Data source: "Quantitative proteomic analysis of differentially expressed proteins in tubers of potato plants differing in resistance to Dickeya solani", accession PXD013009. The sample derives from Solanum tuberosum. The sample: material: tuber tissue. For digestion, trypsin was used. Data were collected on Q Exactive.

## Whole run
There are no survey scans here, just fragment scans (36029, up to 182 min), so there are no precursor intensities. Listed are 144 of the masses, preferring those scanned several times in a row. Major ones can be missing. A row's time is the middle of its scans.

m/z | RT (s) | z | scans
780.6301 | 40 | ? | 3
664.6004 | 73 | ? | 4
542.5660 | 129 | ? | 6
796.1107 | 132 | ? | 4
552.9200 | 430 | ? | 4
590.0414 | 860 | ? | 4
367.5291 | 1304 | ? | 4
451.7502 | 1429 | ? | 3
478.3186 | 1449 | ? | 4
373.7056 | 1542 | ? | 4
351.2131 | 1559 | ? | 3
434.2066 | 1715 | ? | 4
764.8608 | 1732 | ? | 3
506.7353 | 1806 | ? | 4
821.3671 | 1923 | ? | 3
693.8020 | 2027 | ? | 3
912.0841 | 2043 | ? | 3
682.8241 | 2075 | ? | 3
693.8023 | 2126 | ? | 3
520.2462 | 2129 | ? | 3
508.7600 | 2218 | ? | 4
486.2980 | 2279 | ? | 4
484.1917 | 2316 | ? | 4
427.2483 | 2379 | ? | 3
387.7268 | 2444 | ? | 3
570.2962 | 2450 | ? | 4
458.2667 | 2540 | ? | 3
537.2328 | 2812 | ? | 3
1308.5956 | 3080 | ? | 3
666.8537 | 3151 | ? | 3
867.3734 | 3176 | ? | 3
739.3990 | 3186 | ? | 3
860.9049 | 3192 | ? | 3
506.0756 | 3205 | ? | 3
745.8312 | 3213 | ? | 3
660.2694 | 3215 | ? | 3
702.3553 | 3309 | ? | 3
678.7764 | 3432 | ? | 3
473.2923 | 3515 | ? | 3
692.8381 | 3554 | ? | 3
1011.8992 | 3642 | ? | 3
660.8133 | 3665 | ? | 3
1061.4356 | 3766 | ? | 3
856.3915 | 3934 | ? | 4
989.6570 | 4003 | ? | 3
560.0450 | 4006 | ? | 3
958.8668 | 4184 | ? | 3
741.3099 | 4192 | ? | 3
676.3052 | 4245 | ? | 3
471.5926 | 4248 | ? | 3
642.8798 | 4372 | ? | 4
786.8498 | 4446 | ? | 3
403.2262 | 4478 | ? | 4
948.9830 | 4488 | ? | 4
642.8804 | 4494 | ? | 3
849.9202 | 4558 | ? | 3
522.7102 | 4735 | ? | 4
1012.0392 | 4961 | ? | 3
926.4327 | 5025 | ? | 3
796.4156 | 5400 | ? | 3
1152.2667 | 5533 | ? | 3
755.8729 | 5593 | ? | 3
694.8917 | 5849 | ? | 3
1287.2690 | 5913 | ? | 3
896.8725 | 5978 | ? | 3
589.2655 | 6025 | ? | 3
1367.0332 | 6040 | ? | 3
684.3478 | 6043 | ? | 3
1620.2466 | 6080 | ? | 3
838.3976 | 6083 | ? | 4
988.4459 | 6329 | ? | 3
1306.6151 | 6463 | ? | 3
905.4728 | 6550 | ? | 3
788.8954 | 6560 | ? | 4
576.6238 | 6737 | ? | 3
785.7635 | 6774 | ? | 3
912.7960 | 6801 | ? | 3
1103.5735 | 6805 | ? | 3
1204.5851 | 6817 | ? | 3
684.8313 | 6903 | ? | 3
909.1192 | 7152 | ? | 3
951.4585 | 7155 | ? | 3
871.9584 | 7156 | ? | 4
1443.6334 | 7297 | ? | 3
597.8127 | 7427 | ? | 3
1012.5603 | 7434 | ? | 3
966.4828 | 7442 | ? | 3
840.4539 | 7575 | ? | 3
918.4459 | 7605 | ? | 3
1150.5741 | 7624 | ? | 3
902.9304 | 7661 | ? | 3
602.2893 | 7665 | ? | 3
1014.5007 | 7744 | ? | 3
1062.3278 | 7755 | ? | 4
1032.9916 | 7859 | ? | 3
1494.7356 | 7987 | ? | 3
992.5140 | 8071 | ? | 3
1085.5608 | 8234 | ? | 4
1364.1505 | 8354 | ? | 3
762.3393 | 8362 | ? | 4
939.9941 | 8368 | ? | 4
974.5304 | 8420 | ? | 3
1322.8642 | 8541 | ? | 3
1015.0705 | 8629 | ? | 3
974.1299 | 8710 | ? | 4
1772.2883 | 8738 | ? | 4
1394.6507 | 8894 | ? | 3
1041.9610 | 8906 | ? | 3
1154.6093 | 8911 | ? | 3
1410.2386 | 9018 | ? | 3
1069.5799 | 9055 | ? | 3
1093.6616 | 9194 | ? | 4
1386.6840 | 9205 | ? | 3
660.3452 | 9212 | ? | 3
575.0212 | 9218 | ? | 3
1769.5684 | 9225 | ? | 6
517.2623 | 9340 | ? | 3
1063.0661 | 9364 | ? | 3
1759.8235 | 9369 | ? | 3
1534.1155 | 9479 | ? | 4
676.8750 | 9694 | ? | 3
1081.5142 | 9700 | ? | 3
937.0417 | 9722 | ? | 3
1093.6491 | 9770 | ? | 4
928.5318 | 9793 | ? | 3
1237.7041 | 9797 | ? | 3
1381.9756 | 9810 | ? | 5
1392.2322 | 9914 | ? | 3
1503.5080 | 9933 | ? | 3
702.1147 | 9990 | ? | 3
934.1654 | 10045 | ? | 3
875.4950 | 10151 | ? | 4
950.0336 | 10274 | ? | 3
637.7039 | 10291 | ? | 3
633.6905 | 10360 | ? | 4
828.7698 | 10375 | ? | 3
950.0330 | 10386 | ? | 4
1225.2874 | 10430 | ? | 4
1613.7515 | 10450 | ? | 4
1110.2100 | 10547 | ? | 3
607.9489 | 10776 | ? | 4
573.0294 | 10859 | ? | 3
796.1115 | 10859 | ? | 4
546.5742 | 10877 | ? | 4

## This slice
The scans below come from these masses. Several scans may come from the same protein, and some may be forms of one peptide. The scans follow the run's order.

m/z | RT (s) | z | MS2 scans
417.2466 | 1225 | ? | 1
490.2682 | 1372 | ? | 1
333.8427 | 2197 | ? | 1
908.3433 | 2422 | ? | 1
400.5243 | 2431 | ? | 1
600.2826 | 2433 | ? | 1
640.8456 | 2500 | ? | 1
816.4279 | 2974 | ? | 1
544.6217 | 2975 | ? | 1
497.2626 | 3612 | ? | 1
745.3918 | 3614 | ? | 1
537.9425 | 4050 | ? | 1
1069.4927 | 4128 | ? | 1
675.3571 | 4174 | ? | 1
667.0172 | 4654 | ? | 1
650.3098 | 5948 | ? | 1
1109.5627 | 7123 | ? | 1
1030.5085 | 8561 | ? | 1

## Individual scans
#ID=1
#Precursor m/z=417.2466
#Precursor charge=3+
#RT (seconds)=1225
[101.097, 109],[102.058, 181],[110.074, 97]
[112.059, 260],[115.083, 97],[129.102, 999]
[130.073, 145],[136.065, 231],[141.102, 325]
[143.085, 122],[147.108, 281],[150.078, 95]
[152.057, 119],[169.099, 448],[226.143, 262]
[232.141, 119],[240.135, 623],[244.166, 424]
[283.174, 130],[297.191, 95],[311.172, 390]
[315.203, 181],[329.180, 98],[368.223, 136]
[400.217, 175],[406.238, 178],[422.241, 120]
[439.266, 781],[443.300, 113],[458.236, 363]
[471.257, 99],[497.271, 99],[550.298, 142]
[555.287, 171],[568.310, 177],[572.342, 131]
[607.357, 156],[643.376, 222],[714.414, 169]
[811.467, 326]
Peak assignments:
244.166: y2
315.203: y3
443.300: y4
572.342: y5
643.376: y6
714.414: y7
811.467: y8
406.238: y8^2
297.191: b3
439.266: b5
607.357: b7
129.102: y1-H2O
422.241: b5-NH3
240.135: internal PAA
311.172: internal PAAA
329.180: internal AEK
400.217: internal AAEK
497.271: internal PAAEK
568.310: internal PAAEKA
Potential peptides:
* KPAAAPAAEKAPK (confident, 99%)

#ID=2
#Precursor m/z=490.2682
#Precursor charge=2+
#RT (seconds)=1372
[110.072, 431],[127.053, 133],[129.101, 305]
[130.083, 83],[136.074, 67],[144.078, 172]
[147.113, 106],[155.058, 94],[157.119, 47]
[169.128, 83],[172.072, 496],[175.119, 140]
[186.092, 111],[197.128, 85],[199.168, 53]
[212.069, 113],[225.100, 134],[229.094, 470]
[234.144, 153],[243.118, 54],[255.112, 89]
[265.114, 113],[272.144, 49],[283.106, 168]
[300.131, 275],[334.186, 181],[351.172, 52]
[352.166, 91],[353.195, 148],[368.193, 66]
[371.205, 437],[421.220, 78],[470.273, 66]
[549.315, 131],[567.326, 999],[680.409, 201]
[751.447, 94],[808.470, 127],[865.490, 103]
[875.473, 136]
Peak assignments:
147.113: y1
234.144: y2
371.205: y3
470.273: y4
567.326: y5
680.409: y6
751.447: y7
808.470: y8
865.490: y9
172.072: b2
229.094: b3
300.131: b4
129.101: y1-H2O
353.195: y3-H2O
549.315: y5-H2O
212.069: b3-NH3
283.106: b4-NH3
144.078: a2
197.128: internal PV
225.100: internal HS
334.186: internal PVH
421.220: internal PVHS
110.072: immonium H
Potential peptides:
* NGGALPVHSK (confident, 99%)

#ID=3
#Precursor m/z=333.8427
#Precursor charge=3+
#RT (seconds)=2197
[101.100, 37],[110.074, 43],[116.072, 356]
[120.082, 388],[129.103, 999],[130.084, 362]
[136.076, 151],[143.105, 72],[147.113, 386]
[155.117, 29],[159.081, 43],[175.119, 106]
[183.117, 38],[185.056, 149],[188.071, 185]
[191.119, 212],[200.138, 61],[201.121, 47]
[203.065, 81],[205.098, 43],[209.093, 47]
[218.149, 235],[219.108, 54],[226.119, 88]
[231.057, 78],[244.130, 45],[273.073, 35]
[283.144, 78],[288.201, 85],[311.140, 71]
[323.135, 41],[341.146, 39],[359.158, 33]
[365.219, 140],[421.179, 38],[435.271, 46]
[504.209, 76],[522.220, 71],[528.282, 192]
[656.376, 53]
Peak assignments:
147.113: y1
218.149: y2
365.219: y3
528.282: y4
656.376: y5
129.103: y1-H2O
130.084: y1-NH3
200.138: y2-H2O
201.121: a2
359.158: internal DDK
522.220: internal DDKY
120.082: immonium F
136.076: immonium Y
Potential peptides:
* IDDKYFAK (confident, 99%)

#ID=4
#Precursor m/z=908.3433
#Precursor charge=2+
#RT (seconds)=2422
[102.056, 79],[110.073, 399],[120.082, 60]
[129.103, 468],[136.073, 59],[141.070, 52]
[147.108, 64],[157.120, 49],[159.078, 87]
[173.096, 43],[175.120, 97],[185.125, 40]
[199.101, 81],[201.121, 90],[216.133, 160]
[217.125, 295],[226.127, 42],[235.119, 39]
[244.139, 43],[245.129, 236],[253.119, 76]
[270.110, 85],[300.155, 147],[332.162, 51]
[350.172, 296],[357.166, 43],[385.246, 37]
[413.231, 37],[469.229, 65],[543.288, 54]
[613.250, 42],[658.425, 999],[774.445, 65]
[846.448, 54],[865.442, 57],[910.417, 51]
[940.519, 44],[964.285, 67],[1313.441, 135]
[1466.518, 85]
Peak assignments:
253.119: y2
350.172: y3
1313.441: y12
159.078: b2
1466.518: b14
332.162: y3-H2O
270.110: b3-H2O
102.056: immonium E
110.073: immonium H
120.082: immonium F
Potential peptides:
* ASESKGDDDC(mmts)TSSHPFS (probable, 90%)

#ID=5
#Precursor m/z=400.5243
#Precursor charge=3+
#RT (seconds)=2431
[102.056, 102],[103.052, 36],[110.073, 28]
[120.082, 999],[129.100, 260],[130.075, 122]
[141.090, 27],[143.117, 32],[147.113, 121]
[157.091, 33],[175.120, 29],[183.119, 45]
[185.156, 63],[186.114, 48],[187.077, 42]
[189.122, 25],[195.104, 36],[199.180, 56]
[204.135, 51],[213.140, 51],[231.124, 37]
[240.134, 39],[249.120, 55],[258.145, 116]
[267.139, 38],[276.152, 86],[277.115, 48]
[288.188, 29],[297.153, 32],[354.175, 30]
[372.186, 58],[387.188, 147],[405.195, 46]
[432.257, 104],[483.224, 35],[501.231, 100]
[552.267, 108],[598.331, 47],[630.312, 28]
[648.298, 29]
Peak assignments:
147.113: y1
276.152: y2
405.195: y3
552.267: y4
372.186: b4
501.231: b5
648.298: b6
258.145: y2-H2O
387.188: y3-H2O
297.153: b3-H2O
354.175: b4-H2O
483.224: b5-H2O
102.056: immonium E
120.082: immonium F
Potential peptides:
* KGEGEFFEEK (confident, 99%)

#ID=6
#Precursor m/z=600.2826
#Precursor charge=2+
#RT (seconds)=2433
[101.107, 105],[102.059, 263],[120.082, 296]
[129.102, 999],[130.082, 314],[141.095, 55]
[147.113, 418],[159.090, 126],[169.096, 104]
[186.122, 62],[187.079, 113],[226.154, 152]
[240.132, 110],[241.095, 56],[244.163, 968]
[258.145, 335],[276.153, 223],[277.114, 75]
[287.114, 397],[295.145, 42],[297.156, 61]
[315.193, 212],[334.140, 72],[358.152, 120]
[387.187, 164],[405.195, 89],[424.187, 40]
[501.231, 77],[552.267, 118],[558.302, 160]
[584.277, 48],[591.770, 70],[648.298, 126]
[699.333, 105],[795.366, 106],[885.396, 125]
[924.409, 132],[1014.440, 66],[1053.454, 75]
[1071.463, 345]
The same neutral mass as scan 5, in a different charge state and at about the same time. Shared peaks include scan 5's b5, b6, y1, y2, y3 and y4.
Peak assignments:
147.113: y1
276.153: y2
405.195: y3
552.267: y4
699.333: y5
885.396: y7
1014.440: y8
1071.463: y9
186.122: b2
501.231: b5
648.298: b6
795.366: b7
924.409: b8
1053.454: b9
129.102: y1-H2O
258.145: y2-H2O
387.187: y3-H2O
169.096: b2-NH3
297.156: b3-H2O
101.107: a1
591.770: precursor-NH3^2
295.145: internal FF
334.140: internal GEF
424.187: internal EFF
120.082: immonium F
Potential peptides:
* KGEGEFFEEK (confident, 99%)

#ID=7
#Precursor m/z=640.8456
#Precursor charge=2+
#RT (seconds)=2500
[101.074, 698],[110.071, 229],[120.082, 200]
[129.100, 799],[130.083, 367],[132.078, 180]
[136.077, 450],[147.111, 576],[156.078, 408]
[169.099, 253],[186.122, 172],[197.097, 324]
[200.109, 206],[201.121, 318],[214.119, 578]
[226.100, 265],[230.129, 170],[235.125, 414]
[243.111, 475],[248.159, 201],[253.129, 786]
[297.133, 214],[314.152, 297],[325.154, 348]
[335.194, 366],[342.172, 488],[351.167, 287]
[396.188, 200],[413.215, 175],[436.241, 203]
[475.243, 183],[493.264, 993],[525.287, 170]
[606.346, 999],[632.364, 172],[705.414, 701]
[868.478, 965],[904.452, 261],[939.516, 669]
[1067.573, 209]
Peak assignments:
147.111: y1
248.159: y2
335.194: y3
436.241: y4
493.264: y5
606.346: y6
705.414: y7
868.478: y8
939.516: y9
1067.573: y10
214.119: b2
413.215: b4
525.287: y10-H2O^2
325.154: b3-NH3
396.188: b4-NH3
186.122: a2
243.111: internal NQ
136.077: immonium Y
Potential peptides:
* VNQAYVIGTSTK (confident, 99%)

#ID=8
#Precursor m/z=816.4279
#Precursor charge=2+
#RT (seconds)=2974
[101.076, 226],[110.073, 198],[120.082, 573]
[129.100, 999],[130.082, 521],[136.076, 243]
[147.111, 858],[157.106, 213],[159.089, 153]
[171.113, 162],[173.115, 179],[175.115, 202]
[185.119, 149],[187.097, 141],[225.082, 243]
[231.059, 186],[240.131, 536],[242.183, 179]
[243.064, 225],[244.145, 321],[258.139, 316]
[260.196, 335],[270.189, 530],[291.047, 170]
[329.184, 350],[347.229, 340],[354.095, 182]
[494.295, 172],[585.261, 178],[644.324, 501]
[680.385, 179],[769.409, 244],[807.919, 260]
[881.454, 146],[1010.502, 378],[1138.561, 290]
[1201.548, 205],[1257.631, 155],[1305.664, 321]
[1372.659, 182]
Peak assignments:
147.111: y1
260.196: y2
347.229: y3
494.295: y4
270.189: b2
680.385: b6
881.454: b9
1010.502: b10
1138.561: b11
1372.659: b13
129.100: y1-H2O
807.919: precursor-NH3^2
120.082: immonium F
Potential peptides:
* RLPGQQSGGEQFSLK (confident, 99%)

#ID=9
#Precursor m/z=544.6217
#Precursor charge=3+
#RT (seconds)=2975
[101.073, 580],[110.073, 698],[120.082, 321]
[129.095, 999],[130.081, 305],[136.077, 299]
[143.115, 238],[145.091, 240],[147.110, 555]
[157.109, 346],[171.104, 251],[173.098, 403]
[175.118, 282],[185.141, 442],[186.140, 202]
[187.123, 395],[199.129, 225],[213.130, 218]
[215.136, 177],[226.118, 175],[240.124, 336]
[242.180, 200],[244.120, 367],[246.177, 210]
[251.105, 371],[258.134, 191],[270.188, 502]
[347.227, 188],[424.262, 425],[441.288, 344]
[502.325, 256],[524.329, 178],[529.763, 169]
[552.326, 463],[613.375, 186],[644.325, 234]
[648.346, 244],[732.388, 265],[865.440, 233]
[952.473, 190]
Same neutral mass as scan 8, in a different charge state and at about the same time. Recurring here: scan 8's b2, y1 and y3.
Peak assignments:
147.110: y1
347.227: y3
865.440: y8
952.473: y9
270.188: b2
424.262: b4
552.326: b5
175.118: b3-H2O^2
524.329: a5
120.082: immonium F
Potential peptides:
* RLPGQQSGGEQFSLK (confident, 99%)

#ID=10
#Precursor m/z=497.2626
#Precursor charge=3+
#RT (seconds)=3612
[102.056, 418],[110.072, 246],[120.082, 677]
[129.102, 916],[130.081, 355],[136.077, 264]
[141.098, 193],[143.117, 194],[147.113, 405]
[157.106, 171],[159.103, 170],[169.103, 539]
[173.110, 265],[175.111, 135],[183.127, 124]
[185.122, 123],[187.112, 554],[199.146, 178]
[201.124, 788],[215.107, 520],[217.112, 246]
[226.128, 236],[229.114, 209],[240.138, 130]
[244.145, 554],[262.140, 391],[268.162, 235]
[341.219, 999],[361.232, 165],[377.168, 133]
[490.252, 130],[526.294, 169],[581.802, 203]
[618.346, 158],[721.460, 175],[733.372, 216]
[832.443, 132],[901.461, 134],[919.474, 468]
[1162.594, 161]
Peak assignments:
147.113: y1
262.140: y2
377.168: y3
490.252: y4
618.346: y5
733.372: y6
832.443: y7
919.474: y8
1162.594: y11
581.802: y11^2
129.102: y1-H2O
901.461: y8-H2O
Potential peptides:
* VDISGVSVDKIDDK (confident, 99%)

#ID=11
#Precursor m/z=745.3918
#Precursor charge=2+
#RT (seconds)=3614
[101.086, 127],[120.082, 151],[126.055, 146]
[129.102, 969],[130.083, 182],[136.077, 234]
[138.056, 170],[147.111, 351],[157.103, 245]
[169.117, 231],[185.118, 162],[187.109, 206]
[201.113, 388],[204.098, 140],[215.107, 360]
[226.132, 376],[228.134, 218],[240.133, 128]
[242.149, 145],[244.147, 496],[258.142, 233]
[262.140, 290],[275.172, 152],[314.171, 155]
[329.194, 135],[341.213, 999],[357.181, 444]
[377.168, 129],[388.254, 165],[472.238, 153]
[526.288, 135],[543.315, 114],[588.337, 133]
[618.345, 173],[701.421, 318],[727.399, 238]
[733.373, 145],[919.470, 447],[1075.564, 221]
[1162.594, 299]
The same neutral mass as scan 10, at another charge and at about the same time. The peaks in common include that scan's y1, y2, y3, y5, y6, y8 and y11.
Peak assignments:
147.111: y1
262.140: y2
377.168: y3
618.345: y5
733.373: y6
919.470: y8
1075.564: y10
1162.594: y11
472.238: b5
129.102: y1-H2O
187.109: a2
Potential peptides:
* VDISGVSVDKIDDK (confident, 99%)

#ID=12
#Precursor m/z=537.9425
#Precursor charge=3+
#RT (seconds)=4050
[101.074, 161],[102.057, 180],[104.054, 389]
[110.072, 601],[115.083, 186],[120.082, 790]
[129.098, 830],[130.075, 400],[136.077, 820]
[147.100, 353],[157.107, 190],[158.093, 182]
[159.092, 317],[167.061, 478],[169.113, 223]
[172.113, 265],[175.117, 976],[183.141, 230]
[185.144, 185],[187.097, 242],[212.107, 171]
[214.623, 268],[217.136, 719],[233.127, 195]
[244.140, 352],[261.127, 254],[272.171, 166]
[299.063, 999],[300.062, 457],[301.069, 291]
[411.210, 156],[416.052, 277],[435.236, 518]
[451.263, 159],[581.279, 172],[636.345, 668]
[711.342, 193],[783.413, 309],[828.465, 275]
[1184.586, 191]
Peak assignments:
175.117: y1
451.263: y3
636.345: y5
783.413: y6
1184.586: y9
157.107: b2^2
214.623: b3^2
581.279: b9^2
158.093: y1-NH3
411.210: b3-NH3
711.342: b5-NH3
120.082: immonium F
136.077: immonium Y
159.092: immonium W
Potential peptides:
* RRDWNTFGQYLR (confident, 99%)

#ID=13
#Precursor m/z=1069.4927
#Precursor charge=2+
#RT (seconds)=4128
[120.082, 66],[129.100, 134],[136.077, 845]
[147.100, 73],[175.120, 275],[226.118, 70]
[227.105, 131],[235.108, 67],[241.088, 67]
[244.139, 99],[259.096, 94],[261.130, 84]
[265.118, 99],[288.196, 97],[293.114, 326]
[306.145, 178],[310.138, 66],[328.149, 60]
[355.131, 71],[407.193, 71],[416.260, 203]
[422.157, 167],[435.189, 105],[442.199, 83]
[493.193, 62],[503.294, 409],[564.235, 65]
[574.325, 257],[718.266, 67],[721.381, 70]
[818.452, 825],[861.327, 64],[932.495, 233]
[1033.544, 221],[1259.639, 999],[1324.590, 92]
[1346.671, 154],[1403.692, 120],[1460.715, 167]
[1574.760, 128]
Peak assignments:
175.120: y1
416.260: y4
503.294: y5
574.325: y6
818.452: y8
932.495: y9
1033.544: y10
1259.639: y12
1346.671: y13
1403.692: y14
1460.715: y15
1574.760: y16
306.145: b3
435.189: b4
564.235: b5
718.266: b7-NH3
407.193: a4
227.105: internal PE
235.108: internal AY
265.118: internal YE-CO
293.114: internal YE
310.138: internal PET-H2O
328.149: internal PET
422.157: internal YEE
493.193: internal AYEE
120.082: immonium F
136.077: immonium Y
Potential peptides:
* AAYEENGGSPETNPFASGAIR (confident, 99%)

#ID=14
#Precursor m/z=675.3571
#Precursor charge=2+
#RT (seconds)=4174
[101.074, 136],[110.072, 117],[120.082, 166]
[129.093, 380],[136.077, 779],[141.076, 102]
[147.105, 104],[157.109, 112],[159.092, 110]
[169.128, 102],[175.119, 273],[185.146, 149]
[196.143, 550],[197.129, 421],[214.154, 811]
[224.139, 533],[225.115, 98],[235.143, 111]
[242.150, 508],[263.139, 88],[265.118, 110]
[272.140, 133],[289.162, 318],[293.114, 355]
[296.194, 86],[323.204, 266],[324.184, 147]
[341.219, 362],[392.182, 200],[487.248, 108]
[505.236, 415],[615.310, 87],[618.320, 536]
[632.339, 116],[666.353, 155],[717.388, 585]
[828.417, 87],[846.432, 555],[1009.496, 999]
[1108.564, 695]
Peak assignments:
175.119: y1
289.162: y2
505.236: y4
618.320: y5
717.388: y6
846.432: y7
1009.496: y8
1108.564: y9
242.150: b2
341.219: b3
157.109: y1-H2O
828.417: y7-H2O
224.139: b2-H2O
323.204: b3-H2O
615.310: b5-H2O
214.154: a2
666.353: precursor-H2O^2
235.143: internal VY-CO
263.139: internal VY
265.118: internal YE-CO
293.114: internal YE
392.182: internal VYE
136.077: immonium Y
Potential peptides:
* QLVYEVISENR (confident, 99%)

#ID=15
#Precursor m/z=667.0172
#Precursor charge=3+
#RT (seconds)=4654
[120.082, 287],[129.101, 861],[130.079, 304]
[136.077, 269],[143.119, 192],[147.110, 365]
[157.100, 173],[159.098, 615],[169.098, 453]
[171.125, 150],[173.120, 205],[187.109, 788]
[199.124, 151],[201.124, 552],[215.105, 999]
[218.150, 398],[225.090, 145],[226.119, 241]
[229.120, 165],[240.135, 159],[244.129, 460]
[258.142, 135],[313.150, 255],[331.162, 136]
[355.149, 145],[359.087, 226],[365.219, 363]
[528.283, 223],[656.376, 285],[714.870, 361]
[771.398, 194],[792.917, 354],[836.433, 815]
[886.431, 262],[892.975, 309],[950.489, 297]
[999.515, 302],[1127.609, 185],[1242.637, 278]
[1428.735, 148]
Compared with scan 11, the neutral mass is about 509.26 Da heavier. Recurring here: that scan's y1. Moved by the same mass: that scan's y2 to 771.398 (y6 here), y3 to 886.431 (y7 here), y5 to 1127.609 (y9 here), y6 to 1242.637 (y10 here), y8 to 1428.735 (y12 here).
Peak assignments:
147.110: y1
218.150: y2
365.219: y3
528.283: y4
656.376: y5
771.398: y6
886.431: y7
999.515: y8
1127.609: y9
1242.637: y10
1428.735: y12
714.870: y12^2
792.917: y14^2
836.433: y15^2
892.975: y16^2
950.489: y17^2
215.105: b2
129.101: y1-H2O
201.124: y2-NH3
187.109: a2
229.120: internal DI
244.129: internal DK
331.162: internal SGVS
120.082: immonium F
136.077: immonium Y
Potential peptides:
* VDISGVSVDKIDDKYFAK (confident, 99%)

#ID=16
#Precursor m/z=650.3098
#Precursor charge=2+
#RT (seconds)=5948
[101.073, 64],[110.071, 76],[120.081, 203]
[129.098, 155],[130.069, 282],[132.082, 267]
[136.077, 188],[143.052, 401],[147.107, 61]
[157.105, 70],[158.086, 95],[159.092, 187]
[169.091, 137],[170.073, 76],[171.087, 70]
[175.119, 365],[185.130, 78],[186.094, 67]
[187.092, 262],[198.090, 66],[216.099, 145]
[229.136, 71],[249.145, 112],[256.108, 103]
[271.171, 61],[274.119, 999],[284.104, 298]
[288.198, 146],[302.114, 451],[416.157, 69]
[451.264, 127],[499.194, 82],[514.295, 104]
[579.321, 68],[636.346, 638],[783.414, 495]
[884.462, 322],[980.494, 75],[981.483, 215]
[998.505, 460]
Against scan 12, the neutral mass is about 312.20 Da lighter. The peaks in common include that scan's y1, y3, y5 and y6.
Peak assignments:
175.119: y1
451.264: y3
579.321: y4
636.346: y5
783.414: y6
884.462: y7
998.505: y8
302.114: b2
416.157: b3
980.494: y8-H2O
981.483: y8-NH3
284.104: b2-H2O
499.194: b4-H2O
274.119: a2
216.099: internal NT
120.081: immonium F
136.077: immonium Y
159.092: immonium W
Potential peptides:
* DWNTFGQYLR (confident, 99%)

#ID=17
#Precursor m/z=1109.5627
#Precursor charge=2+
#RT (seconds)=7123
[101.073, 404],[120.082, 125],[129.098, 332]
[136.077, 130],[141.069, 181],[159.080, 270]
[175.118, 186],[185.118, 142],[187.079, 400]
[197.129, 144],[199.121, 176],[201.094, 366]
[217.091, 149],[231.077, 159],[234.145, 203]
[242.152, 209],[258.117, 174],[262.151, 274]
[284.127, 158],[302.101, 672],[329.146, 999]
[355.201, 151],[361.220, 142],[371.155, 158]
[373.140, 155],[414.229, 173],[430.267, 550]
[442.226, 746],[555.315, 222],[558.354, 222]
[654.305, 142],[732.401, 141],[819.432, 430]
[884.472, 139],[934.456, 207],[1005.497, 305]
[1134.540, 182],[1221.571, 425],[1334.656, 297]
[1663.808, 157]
Peak assignments:
175.118: y1
262.151: y2
361.220: y3
732.401: y8
819.432: y9
934.456: y10
1005.497: y11
1134.540: y12
1221.571: y13
1334.656: y14
1663.808: y17
329.146: b3
442.226: b4
555.315: b5
884.472: b8
Potential peptides:
* AEQLITEVLSEADSGGSGLVSR (confident, 99%)

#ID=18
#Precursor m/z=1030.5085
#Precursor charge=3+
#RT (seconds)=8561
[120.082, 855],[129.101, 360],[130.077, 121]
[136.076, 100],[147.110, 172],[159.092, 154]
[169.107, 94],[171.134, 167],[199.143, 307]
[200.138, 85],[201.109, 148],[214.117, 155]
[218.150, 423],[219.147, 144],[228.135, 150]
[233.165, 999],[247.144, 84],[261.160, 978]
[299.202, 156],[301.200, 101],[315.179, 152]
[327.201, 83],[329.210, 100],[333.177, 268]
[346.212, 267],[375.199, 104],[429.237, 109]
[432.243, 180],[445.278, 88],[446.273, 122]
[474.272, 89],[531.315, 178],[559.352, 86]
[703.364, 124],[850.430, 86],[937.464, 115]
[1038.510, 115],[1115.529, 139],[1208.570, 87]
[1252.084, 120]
Peak assignments:
218.150: y2
333.177: y3
432.243: y4
531.315: y5
703.364: y7
850.430: y8
937.464: y9
1038.510: y10
1115.529: y21^2
1208.570: y22^2
1252.084: y23^2
261.160: b2
474.272: b5
129.101: y1-H2O
200.138: y2-H2O
233.165: a2
446.273: a5
199.143: internal VV
214.117: internal VGG
228.135: internal GGL
247.144: internal FV
327.201: internal VGGL
120.082: immonium F
159.092: immonium W
Potential peptides:
* LFVGGLSWGTDDQSLKEAFTSFGDVVDAK (confident, 99%)

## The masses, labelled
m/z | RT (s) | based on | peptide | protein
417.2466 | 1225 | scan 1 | KPAAAPAAEKAPK | Large ribosomal subunit protein uL6 N-terminal domain-containing protein (A0ABQ7W3Z1)
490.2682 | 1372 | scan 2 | NGGALPVHSK | Large ribosomal subunit protein uL6 N-terminal domain-containing protein (A0ABQ7W3Z1)
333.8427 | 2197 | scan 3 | IDDKYFAK | Large ribosomal subunit protein uL6 N-terminal domain-containing protein (A0ABQ7W3Z1)
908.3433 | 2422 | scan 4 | ASESKGDDDC(mmts)TSSHPFS | 177 protein (M1BTS7)
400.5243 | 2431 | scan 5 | KGEGEFFEEK | Large ribosomal subunit protein uL6 N-terminal domain-containing protein (A0ABQ7W3Z1)
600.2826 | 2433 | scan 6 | KGEGEFFEEK | Large ribosomal subunit protein uL6 N-terminal domain-containing protein (A0ABQ7W3Z1)
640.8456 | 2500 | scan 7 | VNQAYVIGTSTK | Large ribosomal subunit protein uL6 N-terminal domain-containing protein (A0ABQ7W3Z1)
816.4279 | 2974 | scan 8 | RLPGQQSGGEQFSLK | K Homology domain-containing protein (A0ABQ7VY74)
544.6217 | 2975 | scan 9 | RLPGQQSGGEQFSLK | K Homology domain-containing protein (A0ABQ7VY74)
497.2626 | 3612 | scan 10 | VDISGVSVDKIDDK | Large ribosomal subunit protein uL6 N-terminal domain-containing protein (A0ABQ7W3Z1)
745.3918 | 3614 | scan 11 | VDISGVSVDKIDDK | Large ribosomal subunit protein uL6 N-terminal domain-containing protein (A0ABQ7W3Z1)
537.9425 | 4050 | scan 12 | RRDWNTFGQYLR | 177 protein (M1BTS7)
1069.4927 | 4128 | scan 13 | AAYEENGGSPETNPFASGAIR | 177 protein (M1BTS7)
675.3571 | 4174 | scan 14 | QLVYEVISENR | K Homology domain-containing protein (A0ABQ7VY74)
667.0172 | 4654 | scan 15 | VDISGVSVDKIDDKYFAK | Large ribosomal subunit protein uL6 N-terminal domain-containing protein (A0ABQ7W3Z1)
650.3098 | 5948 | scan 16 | DWNTFGQYLR | 177 protein (M1BTS7)
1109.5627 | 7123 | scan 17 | AEQLITEVLSEADSGGSGLVSR | K Homology domain-containing protein (A0ABQ7VY74)
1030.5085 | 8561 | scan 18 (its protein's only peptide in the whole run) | LFVGGLSWGTDDQSLKEAFTSFGDVVDAK | RNA binding protein-like protein (Q3HVL3) (rests on one peptide)

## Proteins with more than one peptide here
- Scans 1, 2, 3, 5, 6, 7, 10, 11 and 15: 7 peptides of Large ribosomal subunit protein uL6 N-terminal domain-containing protein (KY290_006873, A0ABQ7W3Z1). These scans cover residues 37-59, 130-159 and 167-176 of its 229 residues.
- Scans 4, 12, 13 and 16: 4 peptides of 177 protein (LOC102600485, M1BTS7). These scans cover residues 33-44, 112-132 and 157-173 of its 173 residues.
- Scans 8, 9, 14 and 17: 3 peptides of K Homology domain-containing protein (KY290_009846, A0ABQ7VY74). These scans cover residues 185-221 and 281-291 of its 654 residues.